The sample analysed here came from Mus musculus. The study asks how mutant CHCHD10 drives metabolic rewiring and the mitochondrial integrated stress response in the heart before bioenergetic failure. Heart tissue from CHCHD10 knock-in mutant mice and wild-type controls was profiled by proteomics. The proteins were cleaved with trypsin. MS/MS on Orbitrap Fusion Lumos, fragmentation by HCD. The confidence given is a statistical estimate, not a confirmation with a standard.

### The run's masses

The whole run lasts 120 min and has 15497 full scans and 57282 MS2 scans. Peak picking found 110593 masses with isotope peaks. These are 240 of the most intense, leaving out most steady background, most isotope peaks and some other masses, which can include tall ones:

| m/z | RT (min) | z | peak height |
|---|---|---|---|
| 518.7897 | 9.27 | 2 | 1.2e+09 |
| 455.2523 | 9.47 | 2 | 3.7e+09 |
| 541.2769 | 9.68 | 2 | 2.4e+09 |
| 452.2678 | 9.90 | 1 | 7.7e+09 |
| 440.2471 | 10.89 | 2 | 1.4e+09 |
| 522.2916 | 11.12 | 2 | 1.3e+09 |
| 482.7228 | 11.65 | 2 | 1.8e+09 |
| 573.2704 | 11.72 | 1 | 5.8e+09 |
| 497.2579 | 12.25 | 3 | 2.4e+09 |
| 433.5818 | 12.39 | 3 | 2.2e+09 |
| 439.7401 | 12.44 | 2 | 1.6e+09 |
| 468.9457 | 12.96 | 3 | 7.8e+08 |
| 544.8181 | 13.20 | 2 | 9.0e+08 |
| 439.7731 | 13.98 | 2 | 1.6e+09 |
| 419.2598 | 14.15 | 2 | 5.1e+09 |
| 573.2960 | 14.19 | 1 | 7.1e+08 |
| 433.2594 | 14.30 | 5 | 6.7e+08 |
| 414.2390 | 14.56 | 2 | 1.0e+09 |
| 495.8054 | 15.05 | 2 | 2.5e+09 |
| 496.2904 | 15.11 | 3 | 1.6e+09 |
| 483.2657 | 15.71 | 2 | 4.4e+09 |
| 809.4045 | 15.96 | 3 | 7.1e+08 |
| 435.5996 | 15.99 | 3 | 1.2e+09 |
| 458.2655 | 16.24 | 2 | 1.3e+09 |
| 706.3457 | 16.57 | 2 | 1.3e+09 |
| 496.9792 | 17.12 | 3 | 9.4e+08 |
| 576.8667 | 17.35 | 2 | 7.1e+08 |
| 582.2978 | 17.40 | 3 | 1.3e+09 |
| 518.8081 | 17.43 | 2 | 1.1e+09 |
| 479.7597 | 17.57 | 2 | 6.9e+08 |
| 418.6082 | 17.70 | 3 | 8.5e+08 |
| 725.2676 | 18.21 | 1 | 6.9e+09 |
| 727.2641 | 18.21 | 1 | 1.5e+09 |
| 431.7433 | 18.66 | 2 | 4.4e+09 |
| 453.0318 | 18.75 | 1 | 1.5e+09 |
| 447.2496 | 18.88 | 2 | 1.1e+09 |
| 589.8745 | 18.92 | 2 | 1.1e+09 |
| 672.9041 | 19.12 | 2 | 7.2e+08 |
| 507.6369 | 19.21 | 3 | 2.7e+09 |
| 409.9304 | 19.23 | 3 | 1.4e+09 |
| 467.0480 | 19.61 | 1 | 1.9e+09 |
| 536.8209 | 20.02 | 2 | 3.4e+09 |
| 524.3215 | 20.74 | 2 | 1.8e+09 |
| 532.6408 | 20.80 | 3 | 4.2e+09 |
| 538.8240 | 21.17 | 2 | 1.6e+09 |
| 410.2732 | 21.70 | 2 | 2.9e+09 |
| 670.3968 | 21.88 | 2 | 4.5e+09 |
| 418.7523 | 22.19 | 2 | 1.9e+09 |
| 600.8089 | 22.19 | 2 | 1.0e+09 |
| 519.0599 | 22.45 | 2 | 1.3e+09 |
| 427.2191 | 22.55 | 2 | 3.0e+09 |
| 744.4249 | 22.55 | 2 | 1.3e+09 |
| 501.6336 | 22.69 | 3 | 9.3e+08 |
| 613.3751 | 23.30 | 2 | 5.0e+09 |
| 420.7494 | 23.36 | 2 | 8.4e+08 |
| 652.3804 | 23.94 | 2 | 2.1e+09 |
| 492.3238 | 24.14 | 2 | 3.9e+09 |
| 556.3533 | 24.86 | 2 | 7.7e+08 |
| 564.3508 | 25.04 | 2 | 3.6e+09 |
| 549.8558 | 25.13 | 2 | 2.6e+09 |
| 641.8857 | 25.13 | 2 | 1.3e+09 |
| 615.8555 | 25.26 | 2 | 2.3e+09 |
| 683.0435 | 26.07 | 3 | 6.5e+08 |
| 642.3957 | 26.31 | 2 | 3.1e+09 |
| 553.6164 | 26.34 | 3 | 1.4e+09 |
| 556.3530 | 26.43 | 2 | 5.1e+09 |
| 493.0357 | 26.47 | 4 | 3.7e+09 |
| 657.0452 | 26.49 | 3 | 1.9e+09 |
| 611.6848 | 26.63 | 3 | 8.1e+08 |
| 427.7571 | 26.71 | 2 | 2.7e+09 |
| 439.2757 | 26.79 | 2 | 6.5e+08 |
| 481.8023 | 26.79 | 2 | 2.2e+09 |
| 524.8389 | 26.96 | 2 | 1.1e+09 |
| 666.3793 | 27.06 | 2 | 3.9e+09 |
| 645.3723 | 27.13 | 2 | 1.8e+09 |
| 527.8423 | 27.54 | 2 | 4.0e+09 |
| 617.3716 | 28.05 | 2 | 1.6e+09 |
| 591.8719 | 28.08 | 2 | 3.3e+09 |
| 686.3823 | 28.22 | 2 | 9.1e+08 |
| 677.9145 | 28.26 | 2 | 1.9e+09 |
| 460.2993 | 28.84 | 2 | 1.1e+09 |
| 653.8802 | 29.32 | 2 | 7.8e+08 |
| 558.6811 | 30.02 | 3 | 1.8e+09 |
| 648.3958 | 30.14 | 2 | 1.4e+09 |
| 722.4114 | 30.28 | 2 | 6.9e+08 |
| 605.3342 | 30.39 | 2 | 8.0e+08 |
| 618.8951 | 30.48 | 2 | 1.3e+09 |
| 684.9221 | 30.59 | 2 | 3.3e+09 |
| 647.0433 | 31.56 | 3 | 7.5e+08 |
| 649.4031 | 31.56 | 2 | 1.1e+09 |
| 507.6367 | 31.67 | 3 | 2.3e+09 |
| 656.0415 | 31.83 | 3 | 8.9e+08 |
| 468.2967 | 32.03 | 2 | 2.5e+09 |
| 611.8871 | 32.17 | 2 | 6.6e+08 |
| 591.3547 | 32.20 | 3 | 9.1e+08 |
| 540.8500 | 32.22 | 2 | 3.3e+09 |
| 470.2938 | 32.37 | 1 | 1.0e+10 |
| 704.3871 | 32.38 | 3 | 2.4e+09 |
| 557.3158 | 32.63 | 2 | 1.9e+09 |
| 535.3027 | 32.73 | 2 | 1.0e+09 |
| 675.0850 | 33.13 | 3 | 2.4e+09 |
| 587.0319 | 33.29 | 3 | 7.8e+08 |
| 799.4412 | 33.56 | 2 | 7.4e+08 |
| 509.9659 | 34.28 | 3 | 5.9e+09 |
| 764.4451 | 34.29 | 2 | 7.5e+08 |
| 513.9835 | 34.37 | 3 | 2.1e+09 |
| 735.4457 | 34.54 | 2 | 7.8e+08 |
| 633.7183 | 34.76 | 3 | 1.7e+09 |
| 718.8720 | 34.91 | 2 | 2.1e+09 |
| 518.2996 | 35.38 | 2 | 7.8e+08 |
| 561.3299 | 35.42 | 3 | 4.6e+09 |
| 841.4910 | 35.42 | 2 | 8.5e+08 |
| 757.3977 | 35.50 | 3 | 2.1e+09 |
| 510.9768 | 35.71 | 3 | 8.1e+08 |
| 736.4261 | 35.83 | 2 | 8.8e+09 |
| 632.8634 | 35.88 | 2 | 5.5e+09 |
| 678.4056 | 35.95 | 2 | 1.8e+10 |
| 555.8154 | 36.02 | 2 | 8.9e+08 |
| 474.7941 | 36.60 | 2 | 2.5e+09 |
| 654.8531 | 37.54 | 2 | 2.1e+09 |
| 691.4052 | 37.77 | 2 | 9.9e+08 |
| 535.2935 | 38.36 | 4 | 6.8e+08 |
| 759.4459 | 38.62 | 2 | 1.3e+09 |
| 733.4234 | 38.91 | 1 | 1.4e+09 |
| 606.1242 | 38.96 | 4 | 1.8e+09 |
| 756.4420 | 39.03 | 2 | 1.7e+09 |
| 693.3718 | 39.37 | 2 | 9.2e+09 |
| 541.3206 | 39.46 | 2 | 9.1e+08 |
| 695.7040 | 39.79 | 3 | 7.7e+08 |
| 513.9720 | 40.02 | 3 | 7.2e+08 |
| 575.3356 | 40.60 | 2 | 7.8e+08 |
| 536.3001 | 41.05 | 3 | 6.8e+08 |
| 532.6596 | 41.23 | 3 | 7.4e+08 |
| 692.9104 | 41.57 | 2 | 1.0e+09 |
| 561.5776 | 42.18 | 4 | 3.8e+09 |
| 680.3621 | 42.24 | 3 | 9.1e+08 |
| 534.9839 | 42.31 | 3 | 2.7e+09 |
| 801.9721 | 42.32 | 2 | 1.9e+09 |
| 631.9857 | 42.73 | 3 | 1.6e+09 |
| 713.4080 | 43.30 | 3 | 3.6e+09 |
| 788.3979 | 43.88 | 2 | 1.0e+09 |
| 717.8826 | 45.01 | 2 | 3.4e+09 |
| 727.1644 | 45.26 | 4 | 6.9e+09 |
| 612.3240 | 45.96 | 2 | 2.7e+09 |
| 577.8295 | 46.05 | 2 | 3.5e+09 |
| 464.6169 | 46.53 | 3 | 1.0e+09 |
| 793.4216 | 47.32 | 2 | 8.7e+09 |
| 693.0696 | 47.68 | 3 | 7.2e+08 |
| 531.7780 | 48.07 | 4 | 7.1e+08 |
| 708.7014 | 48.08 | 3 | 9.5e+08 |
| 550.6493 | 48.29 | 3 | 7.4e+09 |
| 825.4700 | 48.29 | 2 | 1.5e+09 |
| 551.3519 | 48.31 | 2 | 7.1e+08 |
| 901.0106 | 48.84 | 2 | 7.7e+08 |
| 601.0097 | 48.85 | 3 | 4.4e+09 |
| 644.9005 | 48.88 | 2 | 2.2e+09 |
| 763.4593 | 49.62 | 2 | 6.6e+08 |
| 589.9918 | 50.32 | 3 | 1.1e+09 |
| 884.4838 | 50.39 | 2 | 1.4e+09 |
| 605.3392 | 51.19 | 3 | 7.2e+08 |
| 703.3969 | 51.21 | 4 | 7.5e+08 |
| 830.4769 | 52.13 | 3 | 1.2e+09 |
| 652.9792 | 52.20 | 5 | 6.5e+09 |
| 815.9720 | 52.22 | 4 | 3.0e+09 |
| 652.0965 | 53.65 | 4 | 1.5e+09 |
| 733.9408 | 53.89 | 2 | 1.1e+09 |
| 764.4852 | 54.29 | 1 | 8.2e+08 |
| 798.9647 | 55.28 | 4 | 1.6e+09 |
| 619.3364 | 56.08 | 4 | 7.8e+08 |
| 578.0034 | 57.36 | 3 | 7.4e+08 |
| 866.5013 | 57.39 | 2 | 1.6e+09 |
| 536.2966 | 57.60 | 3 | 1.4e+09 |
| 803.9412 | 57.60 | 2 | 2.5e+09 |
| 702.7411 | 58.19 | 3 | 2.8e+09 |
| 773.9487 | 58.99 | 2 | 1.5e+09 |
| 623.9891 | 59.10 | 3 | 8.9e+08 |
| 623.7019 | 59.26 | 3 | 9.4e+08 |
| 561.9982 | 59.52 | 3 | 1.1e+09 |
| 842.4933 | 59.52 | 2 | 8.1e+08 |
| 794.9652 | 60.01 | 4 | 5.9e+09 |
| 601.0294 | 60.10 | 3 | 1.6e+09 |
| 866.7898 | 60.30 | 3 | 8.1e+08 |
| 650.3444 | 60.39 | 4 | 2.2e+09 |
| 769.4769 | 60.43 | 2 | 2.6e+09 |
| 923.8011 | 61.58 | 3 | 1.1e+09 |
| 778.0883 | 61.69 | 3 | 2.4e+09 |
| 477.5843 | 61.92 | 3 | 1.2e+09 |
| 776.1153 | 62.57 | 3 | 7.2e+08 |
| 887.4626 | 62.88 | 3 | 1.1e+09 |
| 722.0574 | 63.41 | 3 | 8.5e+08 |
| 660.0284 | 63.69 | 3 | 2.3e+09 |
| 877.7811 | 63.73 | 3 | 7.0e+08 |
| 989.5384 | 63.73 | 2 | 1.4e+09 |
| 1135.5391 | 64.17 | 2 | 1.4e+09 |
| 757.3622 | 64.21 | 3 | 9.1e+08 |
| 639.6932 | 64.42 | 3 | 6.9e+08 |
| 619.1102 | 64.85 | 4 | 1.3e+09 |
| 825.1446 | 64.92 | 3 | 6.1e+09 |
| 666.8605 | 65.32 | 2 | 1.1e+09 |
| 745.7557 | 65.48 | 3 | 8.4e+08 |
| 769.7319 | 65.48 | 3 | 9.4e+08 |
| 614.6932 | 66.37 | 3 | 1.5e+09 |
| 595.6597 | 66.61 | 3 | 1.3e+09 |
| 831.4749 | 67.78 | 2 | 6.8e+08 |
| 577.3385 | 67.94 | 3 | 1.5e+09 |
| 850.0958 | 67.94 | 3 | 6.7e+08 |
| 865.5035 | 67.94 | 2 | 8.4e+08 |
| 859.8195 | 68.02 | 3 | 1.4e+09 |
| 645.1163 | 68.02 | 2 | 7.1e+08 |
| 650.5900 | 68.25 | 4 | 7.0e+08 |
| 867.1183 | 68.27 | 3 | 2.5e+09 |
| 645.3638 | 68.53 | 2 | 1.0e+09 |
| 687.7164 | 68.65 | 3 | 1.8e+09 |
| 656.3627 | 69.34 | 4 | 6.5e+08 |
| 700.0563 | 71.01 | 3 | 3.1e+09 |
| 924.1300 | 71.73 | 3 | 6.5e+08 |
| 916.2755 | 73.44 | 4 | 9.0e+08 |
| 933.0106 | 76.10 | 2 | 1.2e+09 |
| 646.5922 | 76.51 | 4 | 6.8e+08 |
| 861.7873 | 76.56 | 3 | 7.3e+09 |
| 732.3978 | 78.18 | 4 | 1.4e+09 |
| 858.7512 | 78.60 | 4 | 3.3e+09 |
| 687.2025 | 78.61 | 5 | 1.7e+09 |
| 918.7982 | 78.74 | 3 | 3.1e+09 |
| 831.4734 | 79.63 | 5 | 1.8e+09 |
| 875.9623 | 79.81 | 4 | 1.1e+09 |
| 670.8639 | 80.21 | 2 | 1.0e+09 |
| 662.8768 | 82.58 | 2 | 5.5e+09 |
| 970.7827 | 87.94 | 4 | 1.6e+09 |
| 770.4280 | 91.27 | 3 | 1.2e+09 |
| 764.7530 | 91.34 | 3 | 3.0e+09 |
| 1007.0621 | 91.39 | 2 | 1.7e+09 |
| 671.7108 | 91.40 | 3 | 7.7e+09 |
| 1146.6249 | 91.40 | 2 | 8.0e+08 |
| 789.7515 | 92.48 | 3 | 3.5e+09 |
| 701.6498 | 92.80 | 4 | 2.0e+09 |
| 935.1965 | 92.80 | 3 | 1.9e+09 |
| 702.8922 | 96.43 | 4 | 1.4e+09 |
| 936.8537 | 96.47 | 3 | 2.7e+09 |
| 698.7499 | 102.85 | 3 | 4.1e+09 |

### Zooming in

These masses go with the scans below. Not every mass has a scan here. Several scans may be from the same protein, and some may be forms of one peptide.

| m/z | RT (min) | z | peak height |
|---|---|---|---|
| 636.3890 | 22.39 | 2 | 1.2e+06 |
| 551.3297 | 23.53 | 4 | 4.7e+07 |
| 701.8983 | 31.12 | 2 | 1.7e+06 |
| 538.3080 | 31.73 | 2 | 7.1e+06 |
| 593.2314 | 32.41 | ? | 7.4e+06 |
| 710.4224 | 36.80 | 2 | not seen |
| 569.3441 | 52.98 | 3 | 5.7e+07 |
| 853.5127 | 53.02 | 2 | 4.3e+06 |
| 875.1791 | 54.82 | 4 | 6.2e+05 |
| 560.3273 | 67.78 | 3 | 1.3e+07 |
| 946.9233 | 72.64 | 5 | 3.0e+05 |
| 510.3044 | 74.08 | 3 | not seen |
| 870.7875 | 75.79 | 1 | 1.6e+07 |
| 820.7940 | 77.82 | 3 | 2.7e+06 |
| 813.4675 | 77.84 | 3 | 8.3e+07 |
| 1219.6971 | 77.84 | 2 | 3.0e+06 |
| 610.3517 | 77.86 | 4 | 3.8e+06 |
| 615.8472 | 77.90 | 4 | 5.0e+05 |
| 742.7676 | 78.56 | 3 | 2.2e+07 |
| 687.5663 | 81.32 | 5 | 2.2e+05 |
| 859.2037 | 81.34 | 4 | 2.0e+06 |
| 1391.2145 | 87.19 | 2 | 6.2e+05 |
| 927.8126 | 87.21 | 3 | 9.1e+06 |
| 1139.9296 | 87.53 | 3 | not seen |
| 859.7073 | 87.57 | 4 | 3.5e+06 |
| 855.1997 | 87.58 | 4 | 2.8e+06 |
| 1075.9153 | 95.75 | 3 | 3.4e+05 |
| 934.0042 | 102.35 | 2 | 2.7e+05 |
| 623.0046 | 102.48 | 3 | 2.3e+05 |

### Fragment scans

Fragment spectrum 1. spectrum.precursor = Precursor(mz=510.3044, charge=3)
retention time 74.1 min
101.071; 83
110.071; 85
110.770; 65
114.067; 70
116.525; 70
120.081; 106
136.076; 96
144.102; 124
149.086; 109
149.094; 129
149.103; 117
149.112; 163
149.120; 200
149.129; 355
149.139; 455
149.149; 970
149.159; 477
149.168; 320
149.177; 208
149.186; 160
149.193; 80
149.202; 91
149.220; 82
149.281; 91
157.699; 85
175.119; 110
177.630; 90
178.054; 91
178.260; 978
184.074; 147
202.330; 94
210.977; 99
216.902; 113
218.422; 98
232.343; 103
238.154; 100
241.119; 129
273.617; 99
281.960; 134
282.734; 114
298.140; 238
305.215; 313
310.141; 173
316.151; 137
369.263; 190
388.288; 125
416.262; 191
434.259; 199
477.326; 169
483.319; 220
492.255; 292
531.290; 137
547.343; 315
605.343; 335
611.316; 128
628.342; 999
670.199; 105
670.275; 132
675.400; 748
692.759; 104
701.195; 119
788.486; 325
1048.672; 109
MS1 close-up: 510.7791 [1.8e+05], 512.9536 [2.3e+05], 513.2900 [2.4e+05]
Candidates, best first: {"(tmtpro)-ELQLIPDQLR": "very strong, 99%"}
Identified fragments:
mz,ion
101.071,imm(Q)
175.119,y(1)+
305.215,whole tag
416.262,y(3)+
434.259,b(1)+
531.290,y(4)+
547.343,b(2)+
611.316,y(5)-NH3+
628.342,y(5)+
675.400,b(3)+
788.486,b(4)+

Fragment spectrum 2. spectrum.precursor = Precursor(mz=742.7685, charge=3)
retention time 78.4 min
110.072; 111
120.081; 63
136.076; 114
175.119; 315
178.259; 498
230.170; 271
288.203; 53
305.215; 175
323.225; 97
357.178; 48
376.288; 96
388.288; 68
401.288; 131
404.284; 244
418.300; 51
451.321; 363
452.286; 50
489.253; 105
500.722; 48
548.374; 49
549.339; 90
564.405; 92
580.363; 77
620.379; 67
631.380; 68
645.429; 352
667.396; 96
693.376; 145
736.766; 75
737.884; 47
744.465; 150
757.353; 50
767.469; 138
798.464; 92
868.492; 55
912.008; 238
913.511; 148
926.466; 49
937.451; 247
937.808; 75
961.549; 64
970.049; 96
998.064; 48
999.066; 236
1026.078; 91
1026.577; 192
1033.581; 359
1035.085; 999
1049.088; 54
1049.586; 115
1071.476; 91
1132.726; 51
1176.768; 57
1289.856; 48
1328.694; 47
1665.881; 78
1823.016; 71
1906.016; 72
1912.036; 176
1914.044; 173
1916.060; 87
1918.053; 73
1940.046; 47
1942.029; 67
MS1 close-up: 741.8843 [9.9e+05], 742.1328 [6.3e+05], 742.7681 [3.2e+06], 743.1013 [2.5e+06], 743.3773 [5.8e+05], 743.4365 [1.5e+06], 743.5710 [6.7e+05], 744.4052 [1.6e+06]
Candidates, best first: {"(tmtpro)-VSSDEDLK(tmtpro)LTELLR": "very strong, 99%"}
Identified fragments:
mz,ion
175.119,y(1)+
288.203,y(2)+
305.215,whole tag
376.288,a(1)+
401.288,y(3)+
404.284,b(1)+
631.380,y(5)+
645.429,y(8)++
693.376,b(4)+
736.766,prec-H2O+++
744.465,y(6)+
767.469,y(10)++
798.464,b(9)++
868.492,y(12)++
912.008,y(13)++
913.511,b(11)++
937.451,b(6)+
970.049,b(12)++
1176.768,y(7)+
1289.856,y(8)+
1823.016,y(13)+

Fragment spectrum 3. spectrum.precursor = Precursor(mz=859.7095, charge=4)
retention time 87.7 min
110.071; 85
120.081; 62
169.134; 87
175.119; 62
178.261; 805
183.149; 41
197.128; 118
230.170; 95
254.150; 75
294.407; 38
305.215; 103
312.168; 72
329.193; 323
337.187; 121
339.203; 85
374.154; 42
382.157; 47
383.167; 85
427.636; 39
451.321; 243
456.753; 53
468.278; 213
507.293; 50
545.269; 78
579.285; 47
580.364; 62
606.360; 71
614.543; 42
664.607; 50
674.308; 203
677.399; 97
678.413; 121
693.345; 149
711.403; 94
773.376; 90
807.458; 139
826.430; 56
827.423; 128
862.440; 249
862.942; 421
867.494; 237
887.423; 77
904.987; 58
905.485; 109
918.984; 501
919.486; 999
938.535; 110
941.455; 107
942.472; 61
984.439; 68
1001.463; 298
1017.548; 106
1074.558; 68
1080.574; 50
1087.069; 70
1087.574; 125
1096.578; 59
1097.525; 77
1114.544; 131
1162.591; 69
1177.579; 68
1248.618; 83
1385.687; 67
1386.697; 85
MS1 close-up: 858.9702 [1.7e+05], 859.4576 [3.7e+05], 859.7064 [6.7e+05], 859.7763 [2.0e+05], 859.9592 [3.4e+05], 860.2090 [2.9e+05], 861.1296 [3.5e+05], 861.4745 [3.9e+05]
Candidates, best first: {"(tmtpro)-MAVAAQEGDAHPLGALP(ox)VGTLINNVESEPGR picked at isotope +2": "strong, 90%"}
Identified fragments:
mz,ion
110.071,imm(H)
175.119,y(1)+
305.215,whole tag
312.168,y(3)-NH3+
329.193,y(3)+
339.203,int(PLGA)
507.293,b(2)+
545.269,y(5)+
606.360,b(3)+
674.308,y(6)+
677.399,b(4)+
693.345,b(11)++
773.376,y(7)+
862.440,b(15)++
862.942,b(15)++ isotope
887.423,y(8)+
918.984,b(16)++
919.486,b(16)++ isotope
984.439,y(9)-NH3+
1001.463,y(9)+
1097.525,y(10)-NH3+
1114.544,y(10)+
1177.579,b(9)+
1248.618,b(10)+
1385.687,b(11)+
1386.697,b(11)+ isotope

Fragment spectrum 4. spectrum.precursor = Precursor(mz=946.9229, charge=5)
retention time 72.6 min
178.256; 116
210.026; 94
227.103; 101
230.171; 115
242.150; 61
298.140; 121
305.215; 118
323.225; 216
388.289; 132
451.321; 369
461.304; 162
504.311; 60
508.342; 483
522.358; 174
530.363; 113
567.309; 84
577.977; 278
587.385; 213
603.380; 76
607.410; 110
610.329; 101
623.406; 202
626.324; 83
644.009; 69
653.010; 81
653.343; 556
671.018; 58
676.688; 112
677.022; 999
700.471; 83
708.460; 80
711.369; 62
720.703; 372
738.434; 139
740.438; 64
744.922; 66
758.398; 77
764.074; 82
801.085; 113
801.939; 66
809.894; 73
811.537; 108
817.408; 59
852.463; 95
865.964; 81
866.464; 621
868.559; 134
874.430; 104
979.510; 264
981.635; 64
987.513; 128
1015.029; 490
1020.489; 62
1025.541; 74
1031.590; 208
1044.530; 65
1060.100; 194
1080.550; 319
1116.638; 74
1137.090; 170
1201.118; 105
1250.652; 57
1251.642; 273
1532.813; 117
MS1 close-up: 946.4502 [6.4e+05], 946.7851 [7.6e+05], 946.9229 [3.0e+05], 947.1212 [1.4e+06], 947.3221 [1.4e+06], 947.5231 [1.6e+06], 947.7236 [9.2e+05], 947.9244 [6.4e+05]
Candidates, best first: {"(tmtpro)-SGRAQVHVSEEGGEPEAMLQVLGPK(tmtpro)PALPEGTEDTAK(tmtpro) picked at isotope +3": "strong, 85%"}
Identified fragments:
mz,ion
305.215,whole tag
451.321,y(1)+
522.358,y(2)+
623.406,y(3)+
626.324,y(9)++
738.434,y(4)+
758.398,y(12)-NH3++
1025.541,y(7)+
1031.590,y(14)++
1060.100,y(15)++
1116.638,y(16)++
1251.642,y(9)+
1532.813,y(12)+

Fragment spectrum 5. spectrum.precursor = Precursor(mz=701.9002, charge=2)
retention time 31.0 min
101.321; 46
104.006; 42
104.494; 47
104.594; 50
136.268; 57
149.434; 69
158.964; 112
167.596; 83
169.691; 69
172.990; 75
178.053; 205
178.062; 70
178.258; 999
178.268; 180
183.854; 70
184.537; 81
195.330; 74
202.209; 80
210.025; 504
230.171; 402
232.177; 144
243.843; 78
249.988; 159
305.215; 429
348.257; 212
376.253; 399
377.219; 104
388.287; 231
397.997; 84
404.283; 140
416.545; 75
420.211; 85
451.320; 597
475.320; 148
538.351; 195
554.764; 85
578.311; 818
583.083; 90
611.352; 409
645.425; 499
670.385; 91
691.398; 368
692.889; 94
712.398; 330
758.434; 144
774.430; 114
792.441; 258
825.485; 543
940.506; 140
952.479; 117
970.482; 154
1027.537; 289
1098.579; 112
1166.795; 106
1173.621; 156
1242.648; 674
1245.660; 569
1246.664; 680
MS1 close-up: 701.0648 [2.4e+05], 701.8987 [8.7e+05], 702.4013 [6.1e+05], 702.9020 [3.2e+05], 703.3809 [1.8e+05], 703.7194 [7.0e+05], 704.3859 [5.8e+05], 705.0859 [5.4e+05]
Candidates, best first: {"(tmtpro)-ASDLTC(cam)K(tmtpro)": "very strong, 99%"}
Identified fragments:
mz,ion
305.215,whole tag
348.257,a(1)+
376.253,b(1)+
451.320,y(1)+
578.311,b(3)+
611.352,y(2)+
691.398,b(4)+
692.889,prec-H2O++
712.398,y(3)+
774.430,b(5)-H2O+
792.441,b(5)+
825.485,y(4)+
940.506,y(5)+
952.479,b(6)+
1027.537,y(6)+

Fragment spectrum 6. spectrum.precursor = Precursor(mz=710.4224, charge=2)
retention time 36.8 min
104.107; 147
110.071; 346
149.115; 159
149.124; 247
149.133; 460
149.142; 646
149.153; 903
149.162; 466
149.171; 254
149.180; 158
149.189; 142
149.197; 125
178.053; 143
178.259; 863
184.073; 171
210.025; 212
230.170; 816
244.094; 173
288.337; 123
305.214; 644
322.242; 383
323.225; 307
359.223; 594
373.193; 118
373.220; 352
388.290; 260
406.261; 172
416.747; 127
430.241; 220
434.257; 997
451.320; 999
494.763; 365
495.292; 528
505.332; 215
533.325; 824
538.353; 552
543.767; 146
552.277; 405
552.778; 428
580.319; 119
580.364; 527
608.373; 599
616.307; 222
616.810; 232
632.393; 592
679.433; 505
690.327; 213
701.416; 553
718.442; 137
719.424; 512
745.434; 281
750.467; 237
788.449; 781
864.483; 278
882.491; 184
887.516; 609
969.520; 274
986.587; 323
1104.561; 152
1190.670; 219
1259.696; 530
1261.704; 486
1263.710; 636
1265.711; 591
Candidates, best first: {"(tmtpro)-EVVSYSK(tmtpro)": "very strong, 99%"}
Identified fragments:
mz,ion
305.214,whole tag
406.261,a(1)+
434.257,b(1)+
451.320,y(1)+
505.332,a(2)+
533.325,b(2)+
538.353,y(2)+
632.393,b(3)+
701.416,y(3)+
719.424,b(4)+
788.449,y(4)+
864.483,b(5)-H2O+
882.491,b(5)+
887.516,y(5)+
969.520,b(6)+
986.587,y(6)+

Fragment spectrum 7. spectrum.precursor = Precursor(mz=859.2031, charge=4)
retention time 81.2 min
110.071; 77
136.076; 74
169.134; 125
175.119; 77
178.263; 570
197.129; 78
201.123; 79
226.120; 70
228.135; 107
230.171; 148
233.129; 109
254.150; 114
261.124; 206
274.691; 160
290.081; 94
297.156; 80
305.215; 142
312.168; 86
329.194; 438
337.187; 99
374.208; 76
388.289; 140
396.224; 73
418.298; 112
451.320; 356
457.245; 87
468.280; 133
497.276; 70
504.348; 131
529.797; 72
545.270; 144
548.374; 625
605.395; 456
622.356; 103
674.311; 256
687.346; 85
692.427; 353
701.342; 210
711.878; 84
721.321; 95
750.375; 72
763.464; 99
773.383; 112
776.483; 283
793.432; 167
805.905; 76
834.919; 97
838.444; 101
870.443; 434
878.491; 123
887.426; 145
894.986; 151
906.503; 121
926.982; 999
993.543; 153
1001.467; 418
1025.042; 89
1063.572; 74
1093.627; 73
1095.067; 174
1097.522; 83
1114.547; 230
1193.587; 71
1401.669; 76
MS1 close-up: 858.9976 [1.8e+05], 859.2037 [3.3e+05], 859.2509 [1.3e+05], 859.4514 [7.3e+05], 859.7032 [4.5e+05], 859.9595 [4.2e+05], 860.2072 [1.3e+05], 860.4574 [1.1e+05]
Candidates, best first: {"(tmtpro)-M(ox)AVAAQEGDAHPLGALPVGTLINNVESEPGR": "very strong, 99%"}
Identified fragments:
mz,ion
110.071,imm(H)
175.119,y(1)+
254.150,int(PVG)
305.215,whole tag
312.168,y(3)-NH3+
329.194,y(3)+
468.280,int(PVGTL)
545.270,y(5)+
622.356,b(3)+
674.311,y(6)+
701.342,b(11)++
773.383,y(7)+
834.919,b(14)++
870.443,b(15)++
887.426,y(8)+
926.982,b(16)++
1001.467,y(9)+
1025.042,b(18)++
1095.067,b(20)-H2O++
1097.522,y(10)-NH3+
1114.547,y(10)+
1193.587,b(9)+
1401.669,b(11)+

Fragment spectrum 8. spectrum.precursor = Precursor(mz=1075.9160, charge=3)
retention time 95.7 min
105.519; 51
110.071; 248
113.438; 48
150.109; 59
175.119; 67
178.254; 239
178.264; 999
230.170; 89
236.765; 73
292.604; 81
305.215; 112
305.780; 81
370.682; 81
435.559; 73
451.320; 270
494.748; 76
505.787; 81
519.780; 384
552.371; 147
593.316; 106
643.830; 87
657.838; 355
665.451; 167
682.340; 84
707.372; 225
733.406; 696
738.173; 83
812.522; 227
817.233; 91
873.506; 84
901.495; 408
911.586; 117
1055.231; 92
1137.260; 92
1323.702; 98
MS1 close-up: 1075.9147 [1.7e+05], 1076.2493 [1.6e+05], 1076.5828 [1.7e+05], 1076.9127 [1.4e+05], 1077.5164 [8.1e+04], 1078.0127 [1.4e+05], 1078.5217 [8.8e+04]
Candidates, best first: {"(tmtpro)-ALEDPAHFEVWSQNTGEVVFLTK(tmtpro)": "strong, 90%"}
Identified fragments:
mz,ion
110.071,imm(H)
305.215,whole tag
451.320,y(1)+
519.780,b(7)++
552.371,y(2)+
593.316,b(8)++
657.838,b(9)++
665.451,y(3)+
707.372,b(10)++
733.406,b(4)+
812.522,y(4)+
873.506,a(6)+
901.495,b(6)+
911.586,y(5)+

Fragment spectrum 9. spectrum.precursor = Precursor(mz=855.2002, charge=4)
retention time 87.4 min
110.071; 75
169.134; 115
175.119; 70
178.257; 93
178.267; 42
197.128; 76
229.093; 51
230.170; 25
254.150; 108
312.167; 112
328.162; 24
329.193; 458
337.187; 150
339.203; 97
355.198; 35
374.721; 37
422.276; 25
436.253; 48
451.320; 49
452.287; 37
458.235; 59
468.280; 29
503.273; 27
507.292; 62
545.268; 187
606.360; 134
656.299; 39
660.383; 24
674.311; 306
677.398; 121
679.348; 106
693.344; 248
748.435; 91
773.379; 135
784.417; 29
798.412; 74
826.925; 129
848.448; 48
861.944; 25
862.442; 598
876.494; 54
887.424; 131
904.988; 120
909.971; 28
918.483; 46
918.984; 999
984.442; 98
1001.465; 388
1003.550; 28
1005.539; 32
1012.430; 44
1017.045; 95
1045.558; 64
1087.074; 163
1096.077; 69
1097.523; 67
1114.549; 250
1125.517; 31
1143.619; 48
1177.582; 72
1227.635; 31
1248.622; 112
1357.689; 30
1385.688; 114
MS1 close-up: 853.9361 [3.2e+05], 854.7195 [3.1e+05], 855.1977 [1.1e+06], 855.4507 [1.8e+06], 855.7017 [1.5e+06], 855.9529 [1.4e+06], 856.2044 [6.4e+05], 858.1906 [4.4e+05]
Compared with scan 7, this peptide measures about 16.01 Da lighter. Recurring here: that scan's y(1)+, y(3)+, y(5)+, y(6)+, y(7)+, y(8)+, y(9)+ and y(10)+. Moved by the same mass, divided by the ion's charge: scan 7's b(9)+ to 1177.582, b(11)++ to 693.344, b(14)++ to 826.925, b(15)++ to 862.442, b(16)++ to 918.984.
Candidates, best first: {"(tmtpro)-MAVAAQEGDAHPLGALPVGTLINNVESEPGR": "very strong, 99%"}
Identified fragments:
mz,ion
110.071,imm(H)
169.134,int(PV-CO)
175.119,y(1)+
197.128,int(PV)
229.093,int(NN)
254.150,int(PVG)
312.167,y(3)-NH3+
328.162,int(NNV)
329.193,y(3)+
339.203,int(PLGA)
355.198,int(PVGT)
436.253,b(1)+
452.287,int(PLGAL)
458.235,y(4)+
468.280,int(PVGTL)
507.292,b(2)+
545.268,y(5)+
606.360,b(3)+
656.299,y(6)-H2O+
674.311,y(6)+
677.398,b(4)+
693.344,b(11)++
748.435,b(5)+
773.379,y(7)+
798.412,b(13)++
826.925,b(14)++
862.442,b(15)++
876.494,b(6)+
887.424,y(8)+
909.971,b(16)-H2O++
918.984,b(16)++
984.442,y(9)-NH3+
1001.465,y(9)+
1005.539,b(7)+
1017.045,b(18)++
1045.558,b(19)++
1087.074,b(20)-H2O++
1096.077,b(20)++
1097.523,y(10)-NH3+
1114.549,y(10)+
1143.619,b(21)-H2O++
1177.582,b(9)+
1227.635,y(11)+
1248.622,b(10)+
1357.689,a(11)+
1385.688,b(11)+

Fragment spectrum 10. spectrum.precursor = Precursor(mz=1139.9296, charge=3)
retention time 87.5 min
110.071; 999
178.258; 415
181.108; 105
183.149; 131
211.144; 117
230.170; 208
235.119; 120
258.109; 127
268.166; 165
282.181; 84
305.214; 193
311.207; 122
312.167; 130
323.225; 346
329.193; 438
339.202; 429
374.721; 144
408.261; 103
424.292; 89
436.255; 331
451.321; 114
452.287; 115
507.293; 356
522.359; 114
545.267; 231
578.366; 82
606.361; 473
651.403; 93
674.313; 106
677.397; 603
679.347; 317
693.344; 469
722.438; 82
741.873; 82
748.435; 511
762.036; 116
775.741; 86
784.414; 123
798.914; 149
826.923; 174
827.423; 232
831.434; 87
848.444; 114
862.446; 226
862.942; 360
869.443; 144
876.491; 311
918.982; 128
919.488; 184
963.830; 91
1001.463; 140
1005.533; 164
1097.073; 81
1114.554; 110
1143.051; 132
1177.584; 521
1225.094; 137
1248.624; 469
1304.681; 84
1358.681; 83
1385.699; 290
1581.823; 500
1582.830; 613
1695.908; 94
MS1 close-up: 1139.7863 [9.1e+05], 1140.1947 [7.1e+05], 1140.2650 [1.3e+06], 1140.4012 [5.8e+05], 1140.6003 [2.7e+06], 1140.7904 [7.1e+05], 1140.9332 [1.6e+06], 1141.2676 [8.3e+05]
Same neutral mass as scan 9, at another charge and at about the same time. The peaks in common include that scan's b(14)++, b(15)++, b(16)++, y(3)+, y(5)+, y(6)+, y(9)+ and y(10)+.
Candidates, best first: {"(tmtpro)-MAVAAQEGDAHPLGALPVGTLINNVESEPGR": "very strong, 99%"}
Identified fragments:
mz,ion
110.071,imm(H)
183.149,int(PL-CO)
211.144,int(PL)
235.119,int(HP)
258.109,int(QE)
268.166,int(PLG)
282.181,int(ALP)
305.214,whole tag
312.167,y(3)-NH3+
329.193,y(3)+
339.202,int(PLGA)
408.261,a(1)+
436.255,b(1)+
452.287,int(PLGAL)
507.293,b(2)+
545.267,y(5)+
578.366,a(3)+
606.361,b(3)+
674.313,y(6)+
677.397,b(4)+
693.344,b(11)++
741.873,b(12)++
748.435,b(5)+
826.923,b(14)++
827.423,b(14)++ isotope
862.446,b(15)++
862.942,b(15)++ isotope
876.491,b(6)+
918.982,b(16)++
919.488,b(16)++ isotope
1001.463,y(9)+
1005.533,b(7)+
1114.554,y(10)+
1177.584,b(9)+
1248.624,b(10)+
1581.823,y(15)+
1582.830,y(15)+ isotope

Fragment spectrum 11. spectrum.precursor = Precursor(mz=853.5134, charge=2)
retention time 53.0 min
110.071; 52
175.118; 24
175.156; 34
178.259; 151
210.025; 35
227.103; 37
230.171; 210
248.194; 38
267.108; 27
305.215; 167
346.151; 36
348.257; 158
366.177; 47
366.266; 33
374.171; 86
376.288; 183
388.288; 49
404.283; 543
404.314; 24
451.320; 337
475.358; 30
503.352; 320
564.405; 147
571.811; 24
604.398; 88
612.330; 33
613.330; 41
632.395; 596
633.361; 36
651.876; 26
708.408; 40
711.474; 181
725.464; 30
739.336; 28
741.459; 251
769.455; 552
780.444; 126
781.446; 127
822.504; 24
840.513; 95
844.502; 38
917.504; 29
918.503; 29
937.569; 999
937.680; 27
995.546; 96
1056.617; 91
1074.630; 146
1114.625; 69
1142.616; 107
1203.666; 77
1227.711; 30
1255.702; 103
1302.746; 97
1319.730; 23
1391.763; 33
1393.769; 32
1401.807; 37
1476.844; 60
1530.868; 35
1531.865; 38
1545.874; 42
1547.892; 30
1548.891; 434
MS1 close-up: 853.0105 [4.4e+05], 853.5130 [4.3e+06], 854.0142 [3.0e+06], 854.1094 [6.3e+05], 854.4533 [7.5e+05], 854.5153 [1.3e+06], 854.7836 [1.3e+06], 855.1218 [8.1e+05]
Candidates, best first: {"(tmtpro)-VVEHPEFLK(tmtpro)": "very strong, 99%"}
Identified fragments:
mz,ion
110.071,imm(H)
227.103,int(PE)
267.108,int(EH)
305.215,whole tag
366.177,int(VEH)
374.171,int(PEF)
376.288,a(1)+
404.283,b(1)+
451.320,y(1)+
475.358,a(2)+
503.352,b(2)+
564.405,y(2)+
571.811,b(7)++
604.398,a(3)+
632.395,b(3)+
651.876,y(8)++
711.474,y(3)+
741.459,a(4)+
769.455,b(4)+
822.504,y(4)-H2O+
840.513,y(4)+
844.502,prec-H2O++
937.569,y(5)+
995.546,b(6)+
1056.617,y(6)-H2O+
1074.630,y(6)+
1114.625,a(7)+
1142.616,b(7)+
1203.666,y(7)+
1227.711,a(8)+
1255.702,b(8)+
1302.746,y(8)+

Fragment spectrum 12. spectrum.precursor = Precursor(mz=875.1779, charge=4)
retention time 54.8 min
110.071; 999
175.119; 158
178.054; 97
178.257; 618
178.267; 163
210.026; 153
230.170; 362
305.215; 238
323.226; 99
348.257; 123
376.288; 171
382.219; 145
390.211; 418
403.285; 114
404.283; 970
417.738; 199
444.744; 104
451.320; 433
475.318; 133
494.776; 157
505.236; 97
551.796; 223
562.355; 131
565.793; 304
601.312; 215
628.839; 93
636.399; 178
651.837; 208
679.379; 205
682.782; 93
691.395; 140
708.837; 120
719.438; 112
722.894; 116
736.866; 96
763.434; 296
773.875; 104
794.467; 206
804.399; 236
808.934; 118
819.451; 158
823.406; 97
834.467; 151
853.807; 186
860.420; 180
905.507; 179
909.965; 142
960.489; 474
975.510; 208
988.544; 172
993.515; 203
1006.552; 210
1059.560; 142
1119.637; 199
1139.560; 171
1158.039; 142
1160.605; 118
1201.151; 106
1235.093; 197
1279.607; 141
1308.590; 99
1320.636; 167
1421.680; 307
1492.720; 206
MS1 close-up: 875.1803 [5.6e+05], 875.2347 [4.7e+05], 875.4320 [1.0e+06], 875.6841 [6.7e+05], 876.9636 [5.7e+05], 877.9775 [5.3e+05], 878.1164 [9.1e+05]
Candidates, best first: {"(tmtpro)-VPFDAATLHTSTAMAAQHGM(ox)DDDGTGQK(tmtpro)": "moderate, 80%", "(tmtpro)-VPFDAATLHTSTAM(ox)AAQHGMDDDGTGQK(tmtpro)": "very weak, 15%"}
The peaks do not settle the modification site.
Identified fragments, taking the likeliest candidate:
mz,ion
110.071,imm(H)
305.215,whole tag
376.288,a(1)+
404.283,b(1)+
451.320,y(1)+
562.355,y(2)-NH3+
636.399,y(3)+
679.379,b(10)++
719.438,y(4)-H2O+
722.894,b(11)++
763.434,b(4)+
794.467,y(5)+
808.934,b(13)++
834.467,b(5)+
905.507,b(6)+
909.965,b(15)++
988.544,b(7)-H2O+
1006.552,b(7)+
1119.637,b(8)+
1139.560,y(8)+
1279.607,y(10)-CH4SO+

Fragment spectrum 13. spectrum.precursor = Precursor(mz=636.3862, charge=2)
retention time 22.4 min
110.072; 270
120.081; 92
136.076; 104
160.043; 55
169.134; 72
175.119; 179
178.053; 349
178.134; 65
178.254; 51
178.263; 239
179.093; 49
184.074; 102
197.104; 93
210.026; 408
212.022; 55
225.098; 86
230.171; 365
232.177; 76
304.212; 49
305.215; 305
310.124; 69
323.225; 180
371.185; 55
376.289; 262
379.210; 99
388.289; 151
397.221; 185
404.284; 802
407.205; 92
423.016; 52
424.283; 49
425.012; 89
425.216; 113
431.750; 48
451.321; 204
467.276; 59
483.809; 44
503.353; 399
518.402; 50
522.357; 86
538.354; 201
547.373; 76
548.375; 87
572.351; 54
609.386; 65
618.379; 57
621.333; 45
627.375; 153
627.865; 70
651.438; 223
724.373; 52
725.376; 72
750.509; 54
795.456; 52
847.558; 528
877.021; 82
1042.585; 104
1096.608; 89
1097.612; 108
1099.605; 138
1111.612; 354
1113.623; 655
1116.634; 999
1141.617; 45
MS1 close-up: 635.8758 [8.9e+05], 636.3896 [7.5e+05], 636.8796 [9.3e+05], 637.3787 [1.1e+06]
Candidates, best first: {"LSSHPVLSK(tmtpro)": "very strong, 99%"}
Identified fragments:
mz,ion
110.072,imm(H)
305.215,whole tag
397.221,a(4)+
407.205,b(4)-H2O+
424.283,y(5)++
425.216,b(4)+
451.321,y(1)+
483.809,y(6)-H2O++
538.354,y(2)+
621.333,b(6)+
651.438,y(3)+
750.509,y(4)+
847.558,y(5)+

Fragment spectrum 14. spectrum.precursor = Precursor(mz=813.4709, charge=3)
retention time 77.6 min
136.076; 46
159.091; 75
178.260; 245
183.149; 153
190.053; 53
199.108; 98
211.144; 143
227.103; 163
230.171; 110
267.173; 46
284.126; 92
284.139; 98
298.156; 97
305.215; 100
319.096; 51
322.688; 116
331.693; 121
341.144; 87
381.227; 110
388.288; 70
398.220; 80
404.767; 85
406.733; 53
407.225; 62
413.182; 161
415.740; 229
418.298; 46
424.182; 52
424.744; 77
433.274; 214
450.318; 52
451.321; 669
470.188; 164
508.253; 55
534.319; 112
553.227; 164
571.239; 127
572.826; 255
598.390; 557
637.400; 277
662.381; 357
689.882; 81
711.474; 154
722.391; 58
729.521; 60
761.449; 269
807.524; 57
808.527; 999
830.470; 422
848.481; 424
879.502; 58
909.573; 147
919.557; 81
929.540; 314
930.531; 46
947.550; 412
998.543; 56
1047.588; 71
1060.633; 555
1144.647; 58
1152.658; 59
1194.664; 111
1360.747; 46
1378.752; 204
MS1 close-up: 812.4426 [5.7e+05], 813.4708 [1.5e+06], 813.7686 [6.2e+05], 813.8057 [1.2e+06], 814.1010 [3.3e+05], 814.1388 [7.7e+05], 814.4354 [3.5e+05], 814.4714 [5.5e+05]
Candidates, best first: {"(tmtpro)-QTQVSVLPEGGETPLFK(tmtpro)": "strong, 90%"}
Identified fragments:
mz,ion
183.149,int(LP-CO)
199.108,int(TP)
211.144,int(LP)
227.103,int(PE)
284.126,int(PEG)
305.215,whole tag
341.144,int(PEGG)
404.767,y(4)++
433.274,b(1)+
451.321,y(1)+
470.188,int(PEGGE)
534.319,b(2)+
571.239,int(PEGGET)
598.390,y(2)+
662.381,b(3)+
689.882,y(10)++
711.474,y(3)+
761.449,b(4)+
808.527,y(4)+
830.470,b(5)-H2O+
848.481,b(5)+
909.573,y(5)+
919.557,a(6)+
929.540,b(6)-H2O+
930.531,b(6)-NH3+
947.550,b(6)+
1060.633,b(7)+
1152.658,y(8)+
1360.747,y(10)-H2O+
1378.752,y(10)+

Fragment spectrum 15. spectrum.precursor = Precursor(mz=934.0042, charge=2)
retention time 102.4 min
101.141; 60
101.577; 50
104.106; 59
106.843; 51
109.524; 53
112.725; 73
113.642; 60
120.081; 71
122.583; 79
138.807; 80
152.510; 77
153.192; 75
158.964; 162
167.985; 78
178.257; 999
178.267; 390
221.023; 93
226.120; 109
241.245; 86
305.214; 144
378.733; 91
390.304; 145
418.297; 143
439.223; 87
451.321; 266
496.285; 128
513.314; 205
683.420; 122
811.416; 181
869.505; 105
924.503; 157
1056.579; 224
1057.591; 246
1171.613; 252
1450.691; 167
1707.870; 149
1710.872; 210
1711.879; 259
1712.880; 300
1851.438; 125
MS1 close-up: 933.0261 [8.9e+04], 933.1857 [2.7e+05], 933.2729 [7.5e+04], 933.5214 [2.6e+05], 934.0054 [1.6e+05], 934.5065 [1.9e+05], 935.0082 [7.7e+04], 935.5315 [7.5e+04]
Candidates, best first: {"(tmtpro)-LYDDIMEAVPQLR": "very strong, 99%"}
Identified fragments:
mz,ion
305.214,whole tag
390.304,a(1)+
418.297,b(1)+
496.285,y(4)-NH3+
513.314,y(4)+
683.420,y(6)+
811.416,b(4)+
924.503,b(5)+
1056.579,y(9)+
1057.591,y(9)+ isotope
1171.613,y(10)+

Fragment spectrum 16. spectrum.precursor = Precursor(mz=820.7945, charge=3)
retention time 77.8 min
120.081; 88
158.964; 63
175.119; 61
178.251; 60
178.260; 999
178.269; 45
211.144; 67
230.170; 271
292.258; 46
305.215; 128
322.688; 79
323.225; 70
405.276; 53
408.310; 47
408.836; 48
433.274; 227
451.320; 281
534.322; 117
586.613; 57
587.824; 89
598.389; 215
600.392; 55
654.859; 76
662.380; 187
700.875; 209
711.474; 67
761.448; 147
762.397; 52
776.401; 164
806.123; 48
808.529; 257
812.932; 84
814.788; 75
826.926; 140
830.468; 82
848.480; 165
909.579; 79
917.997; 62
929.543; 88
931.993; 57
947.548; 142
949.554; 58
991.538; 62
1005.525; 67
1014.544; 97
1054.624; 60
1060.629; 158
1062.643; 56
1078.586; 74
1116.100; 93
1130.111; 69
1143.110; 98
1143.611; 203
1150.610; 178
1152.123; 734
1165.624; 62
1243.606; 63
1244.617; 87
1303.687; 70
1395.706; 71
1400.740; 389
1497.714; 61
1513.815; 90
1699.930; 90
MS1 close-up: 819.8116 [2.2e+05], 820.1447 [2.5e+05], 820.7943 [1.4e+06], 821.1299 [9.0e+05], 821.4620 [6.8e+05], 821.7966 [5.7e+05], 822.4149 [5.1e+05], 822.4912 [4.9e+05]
Compared with scan 14, this peptide measures about 21.97 Da heavier. Shared peaks include that scan's b(5)+, b(6)+, b(7)+, y(1)+, y(2)+, y(3)+, y(4)+ and y(5)+. Moved by the same mass, divided by the ion's charge: scan 14's y(10)+ to 1400.740, y(10)++ to 700.875.
Candidates, best first: {"(tmtpro)-QTQVSVLPEGGETPLFK(tmtpro) with a sodium ion in place of a proton (+21.982 Da); the site is not settled": "strong, 90%"}
Identified fragments:
mz,ion
120.081,imm(F)
211.144,int(LP)
305.215,whole tag
405.276,a(1)+
433.274,b(1)+
451.320,y(1)+
534.322,b(2)+
587.824,y(8)++
598.389,y(2)+
662.380,b(3)+
700.875,y(10)++
711.474,y(3)+
761.448,b(4)+
808.529,y(4)+
814.788,prec-H2O+++
830.468,b(5)-H2O+
848.480,b(5)+
909.579,y(5)+
929.543,b(6)-H2O+
947.548,b(6)+
1014.544,y(16)++
1060.629,b(7)+
1303.687,y(9)+
1400.740,y(10)+
1513.815,y(11)+
1699.930,y(13)+

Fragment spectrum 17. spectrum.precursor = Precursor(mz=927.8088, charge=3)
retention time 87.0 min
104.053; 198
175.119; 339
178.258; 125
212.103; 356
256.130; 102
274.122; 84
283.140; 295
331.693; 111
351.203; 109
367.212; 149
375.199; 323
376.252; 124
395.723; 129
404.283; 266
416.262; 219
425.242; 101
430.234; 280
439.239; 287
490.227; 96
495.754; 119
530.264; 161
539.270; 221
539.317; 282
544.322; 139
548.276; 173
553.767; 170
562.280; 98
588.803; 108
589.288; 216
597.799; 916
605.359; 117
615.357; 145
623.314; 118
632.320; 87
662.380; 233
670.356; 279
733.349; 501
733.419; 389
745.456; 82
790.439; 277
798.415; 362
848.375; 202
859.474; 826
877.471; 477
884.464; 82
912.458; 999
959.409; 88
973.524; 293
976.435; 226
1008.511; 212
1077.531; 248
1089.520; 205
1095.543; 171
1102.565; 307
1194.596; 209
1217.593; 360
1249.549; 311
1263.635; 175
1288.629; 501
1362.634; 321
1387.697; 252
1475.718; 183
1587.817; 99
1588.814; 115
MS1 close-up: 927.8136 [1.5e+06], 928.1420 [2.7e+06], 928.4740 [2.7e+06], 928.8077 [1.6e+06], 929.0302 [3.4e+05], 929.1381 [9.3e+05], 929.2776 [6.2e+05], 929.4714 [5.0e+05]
Candidates, best first: {"(tmtpro)-VSNGAGSMSVSLVADENPFAQGALR": "very strong, 99%"}
Identified fragments:
mz,ion
104.053,imm(M)
175.119,y(1)+
212.103,int(NP)
404.283,b(1)+
416.262,y(4)+
544.322,y(5)+
605.359,b(3)+
615.357,y(6)+
662.380,b(4)+
733.419,b(5)+
790.439,b(6)+
859.474,y(8)+
877.471,b(7)+
973.524,y(9)+
1008.511,b(8)+
1077.531,b(9)-H2O+
1095.543,b(9)+
1102.565,y(10)+
1217.593,y(11)+
1263.635,b(11)-H2O+
1288.629,y(12)+
1387.697,y(13)+
1587.817,y(15)+
1588.814,y(15)+ isotope

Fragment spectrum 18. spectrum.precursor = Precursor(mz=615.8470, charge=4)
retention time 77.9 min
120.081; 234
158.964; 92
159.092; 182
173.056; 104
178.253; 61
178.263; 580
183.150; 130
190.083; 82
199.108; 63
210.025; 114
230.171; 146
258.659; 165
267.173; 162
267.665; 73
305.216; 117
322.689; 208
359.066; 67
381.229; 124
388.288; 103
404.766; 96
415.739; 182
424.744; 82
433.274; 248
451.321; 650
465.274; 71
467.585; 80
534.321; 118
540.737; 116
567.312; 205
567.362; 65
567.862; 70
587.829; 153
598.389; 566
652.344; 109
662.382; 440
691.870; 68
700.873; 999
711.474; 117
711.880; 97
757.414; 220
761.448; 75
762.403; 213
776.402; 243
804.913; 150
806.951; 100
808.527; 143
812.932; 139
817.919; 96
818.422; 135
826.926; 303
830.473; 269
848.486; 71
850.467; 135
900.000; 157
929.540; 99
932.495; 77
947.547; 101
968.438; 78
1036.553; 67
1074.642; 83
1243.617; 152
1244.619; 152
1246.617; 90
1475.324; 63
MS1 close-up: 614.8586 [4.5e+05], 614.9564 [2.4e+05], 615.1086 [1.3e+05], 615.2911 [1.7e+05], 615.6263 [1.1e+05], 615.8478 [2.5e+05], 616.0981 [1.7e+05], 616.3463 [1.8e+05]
The same neutral mass as scan 16, in a different charge state and at about the same time. A modification may sit on another residue here, which would move the fragments between the two sites. Recurring here: that scan's b(4)+, b(5)+, b(6)+, y(1)+, y(2)+, y(3)+, y(4)+ and y(10)++.
Candidates, best first: {"(tmtpro)-QTQVSVLPEGGETPLFK(tmtpro) with a sodium ion in place of a proton (+21.982 Da) (unlocalised)": "strong, 90%"}
Identified fragments:
mz,ion
120.081,imm(F)
199.108,int(TP)
305.216,whole tag
404.766,y(4)++
433.274,b(1)+
451.321,y(1)+
534.321,b(2)+
598.389,y(2)+
652.344,y(9)++
662.382,b(3)+
691.870,y(10)-H2O++
700.873,y(10)++
711.474,y(3)+
757.414,y(11)++
761.448,b(4)+
806.951,y(12)++
808.527,y(4)+
830.473,b(5)-H2O+
848.486,b(5)+
850.467,y(13)++
900.000,y(14)++
929.540,b(6)-H2O+
947.547,b(6)+

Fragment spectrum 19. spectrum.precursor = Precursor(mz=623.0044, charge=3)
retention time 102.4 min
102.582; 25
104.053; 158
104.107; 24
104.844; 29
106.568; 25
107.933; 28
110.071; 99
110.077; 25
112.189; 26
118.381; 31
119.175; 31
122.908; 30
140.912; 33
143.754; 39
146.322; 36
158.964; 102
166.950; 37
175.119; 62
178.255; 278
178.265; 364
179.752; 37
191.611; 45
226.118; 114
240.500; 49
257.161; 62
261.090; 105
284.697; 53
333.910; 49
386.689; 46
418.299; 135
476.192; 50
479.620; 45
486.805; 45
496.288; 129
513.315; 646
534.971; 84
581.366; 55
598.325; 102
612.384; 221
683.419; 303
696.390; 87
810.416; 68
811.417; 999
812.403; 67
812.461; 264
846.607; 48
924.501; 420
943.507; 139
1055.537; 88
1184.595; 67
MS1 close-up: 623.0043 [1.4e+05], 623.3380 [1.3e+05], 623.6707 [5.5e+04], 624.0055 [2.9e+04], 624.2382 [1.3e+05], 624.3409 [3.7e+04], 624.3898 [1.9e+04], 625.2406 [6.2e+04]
Same neutral mass as scan 15, in a different charge state and at about the same time. The peaks in common include that scan's b(1)+, b(4)+, b(5)+, y(4)+ and y(6)+.
Candidates, best first: {"(tmtpro)-LYDDIMEAVPQLR": "very strong, 99%"}
Identified fragments:
mz,ion
104.053,imm(M)
175.119,y(1)+
226.118,int(PQ)
257.161,y(4)++
261.090,int(ME)
418.299,b(1)+
496.288,y(4)-NH3+
513.315,y(4)+
581.366,b(2)+
612.384,y(5)+
683.419,y(6)+
696.390,b(3)+
811.417,b(4)+
812.461,y(7)+
924.501,b(5)+
943.507,y(8)+
1055.537,b(6)+
1184.595,b(7)+

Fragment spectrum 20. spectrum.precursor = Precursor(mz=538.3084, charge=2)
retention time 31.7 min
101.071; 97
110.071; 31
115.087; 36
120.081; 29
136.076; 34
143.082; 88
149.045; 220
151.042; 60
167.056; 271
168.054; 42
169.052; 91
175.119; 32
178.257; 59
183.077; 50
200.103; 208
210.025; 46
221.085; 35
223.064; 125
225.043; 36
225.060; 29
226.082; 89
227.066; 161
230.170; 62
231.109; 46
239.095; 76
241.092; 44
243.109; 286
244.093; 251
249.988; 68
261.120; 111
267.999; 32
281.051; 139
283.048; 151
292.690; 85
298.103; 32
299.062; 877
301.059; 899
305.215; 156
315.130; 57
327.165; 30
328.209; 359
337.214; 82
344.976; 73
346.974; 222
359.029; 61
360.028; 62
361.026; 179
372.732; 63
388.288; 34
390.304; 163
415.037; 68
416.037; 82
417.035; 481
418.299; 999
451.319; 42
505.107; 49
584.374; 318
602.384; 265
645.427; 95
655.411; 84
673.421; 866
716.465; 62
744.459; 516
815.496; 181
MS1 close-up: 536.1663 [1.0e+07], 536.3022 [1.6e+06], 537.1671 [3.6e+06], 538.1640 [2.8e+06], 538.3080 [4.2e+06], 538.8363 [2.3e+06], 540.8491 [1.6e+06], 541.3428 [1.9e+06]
Candidates, best first: {"(tmtpro)-LPSAAAQN": "very strong, 99%"}
Identified fragments:
mz,ion
101.071,imm(Q)
243.109,y(2)-H2O+
244.093,y(2)-NH3+
261.120,y(2)+
305.215,whole tag
315.130,y(3)-NH3+
327.165,int(PSAA)
390.304,a(1)+
418.299,b(1)+
584.374,b(3)-H2O+
602.384,b(3)+
645.427,a(4)+
655.411,b(4)-H2O+
673.421,b(4)+
716.465,a(5)+
744.459,b(5)+
815.496,b(6)+

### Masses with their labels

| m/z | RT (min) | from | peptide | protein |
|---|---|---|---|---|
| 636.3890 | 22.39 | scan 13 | LSSHPVLSK(tmtpro) | Snx5 |
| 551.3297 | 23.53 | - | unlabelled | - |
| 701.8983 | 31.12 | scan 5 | (tmtpro)-ASDLTC(cam)K(tmtpro) | Pars2 |
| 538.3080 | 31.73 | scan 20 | (tmtpro)-LPSAAAQN | Mrpl2 |
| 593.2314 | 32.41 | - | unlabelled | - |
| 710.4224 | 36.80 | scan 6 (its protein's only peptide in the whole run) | (tmtpro)-EVVSYSK(tmtpro) | Dennd1c (or a close relative) (rests on one peptide) |
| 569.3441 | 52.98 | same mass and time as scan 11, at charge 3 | (tmtpro)-VVEHPEFLK(tmtpro) | Gsn |
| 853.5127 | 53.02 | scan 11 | (tmtpro)-VVEHPEFLK(tmtpro) | Gsn |
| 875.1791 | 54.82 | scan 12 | (tmtpro)-VPFDAATLHTSTAMAAQHGM(ox)DDDGTGQK(tmtpro) (site uncertain) | Gsn |
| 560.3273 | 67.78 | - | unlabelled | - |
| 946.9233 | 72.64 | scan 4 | (tmtpro)-SGRAQVHVSEEGGEPEAMLQVLGPK(tmtpro)PALPEGTEDTAK(tmtpro) picked at isotope +3 | Gsn |
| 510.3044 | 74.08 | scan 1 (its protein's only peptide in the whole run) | (tmtpro)-ELQLIPDQLR | Nup88 (rests on one peptide) |
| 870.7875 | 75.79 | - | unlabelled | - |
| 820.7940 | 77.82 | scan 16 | (tmtpro)-QTQVSVLPEGGETPLFK(tmtpro) with a sodium ion in place of a proton (+21.982 Da) (unlocalised) | Gsn |
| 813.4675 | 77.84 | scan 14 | (tmtpro)-QTQVSVLPEGGETPLFK(tmtpro) | Gsn |
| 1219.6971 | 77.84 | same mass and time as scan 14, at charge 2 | (tmtpro)-QTQVSVLPEGGETPLFK(tmtpro) | Gsn |
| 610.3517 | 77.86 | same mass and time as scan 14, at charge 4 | (tmtpro)-QTQVSVLPEGGETPLFK(tmtpro) | Gsn |
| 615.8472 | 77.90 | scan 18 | (tmtpro)-QTQVSVLPEGGETPLFK(tmtpro) plus a sodium ion in place of a proton (+21.982 Da), site not determined | Gsn |
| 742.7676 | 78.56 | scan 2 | (tmtpro)-VSSDEDLK(tmtpro)LTELLR | Snx5 |
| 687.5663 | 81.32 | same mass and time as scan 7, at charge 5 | (tmtpro)-M(ox)AVAAQEGDAHPLGALPVGTLINNVESEPGR | Mrpl2 |
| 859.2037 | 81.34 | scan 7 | (tmtpro)-M(ox)AVAAQEGDAHPLGALPVGTLINNVESEPGR | Mrpl2 |
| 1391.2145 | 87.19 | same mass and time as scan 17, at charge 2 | (tmtpro)-VSNGAGSMSVSLVADENPFAQGALR | Gsn |
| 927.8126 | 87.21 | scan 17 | (tmtpro)-VSNGAGSMSVSLVADENPFAQGALR | Gsn |
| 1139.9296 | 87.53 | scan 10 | (tmtpro)-MAVAAQEGDAHPLGALPVGTLINNVESEPGR | Mrpl2 |
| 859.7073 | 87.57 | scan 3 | (tmtpro)-MAVAAQEGDAHPLGALP(ox)VGTLINNVESEPGR picked at isotope +2 | Mrpl2 |
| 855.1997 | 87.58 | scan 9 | (tmtpro)-MAVAAQEGDAHPLGALPVGTLINNVESEPGR | Mrpl2 |
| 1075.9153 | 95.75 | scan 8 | (tmtpro)-ALEDPAHFEVWSQNTGEVVFLTK(tmtpro) | Pars2 |
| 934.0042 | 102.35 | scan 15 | (tmtpro)-LYDDIMEAVPQLR | Pars2 |
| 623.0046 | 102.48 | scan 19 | (tmtpro)-LYDDIMEAVPQLR | Pars2 |

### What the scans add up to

- Scans 2 and 13: 2 peptides of Sorting nexin-5 (Snx5, Q9D8U8). These scans cover residues 150-158 and 283-296 of its 404 residues.
- Scans 3, 7, 9, 10 and 20: 2 peptides of Large ribosomal subunit protein uL2m (Mrpl2, Q9D773). These scans cover residues 173-203 and 299-306 of its 306 residues.
- Scans 4, 11, 12, 14, 16, 17 and 18: 5 peptides of Gelsolin (Gsn, P13020). These scans cover residues 51-59, 251-287, 301-325, 372-388 and 418-445 of its 780 residues.
- Scans 5, 8, 15 and 19: 3 peptides of Probable proline--tRNA ligase, mitochondrial (Pars2, Q8CFI5). These scans cover residues 63-69, 393-405 and 440-462 of its 475 residues.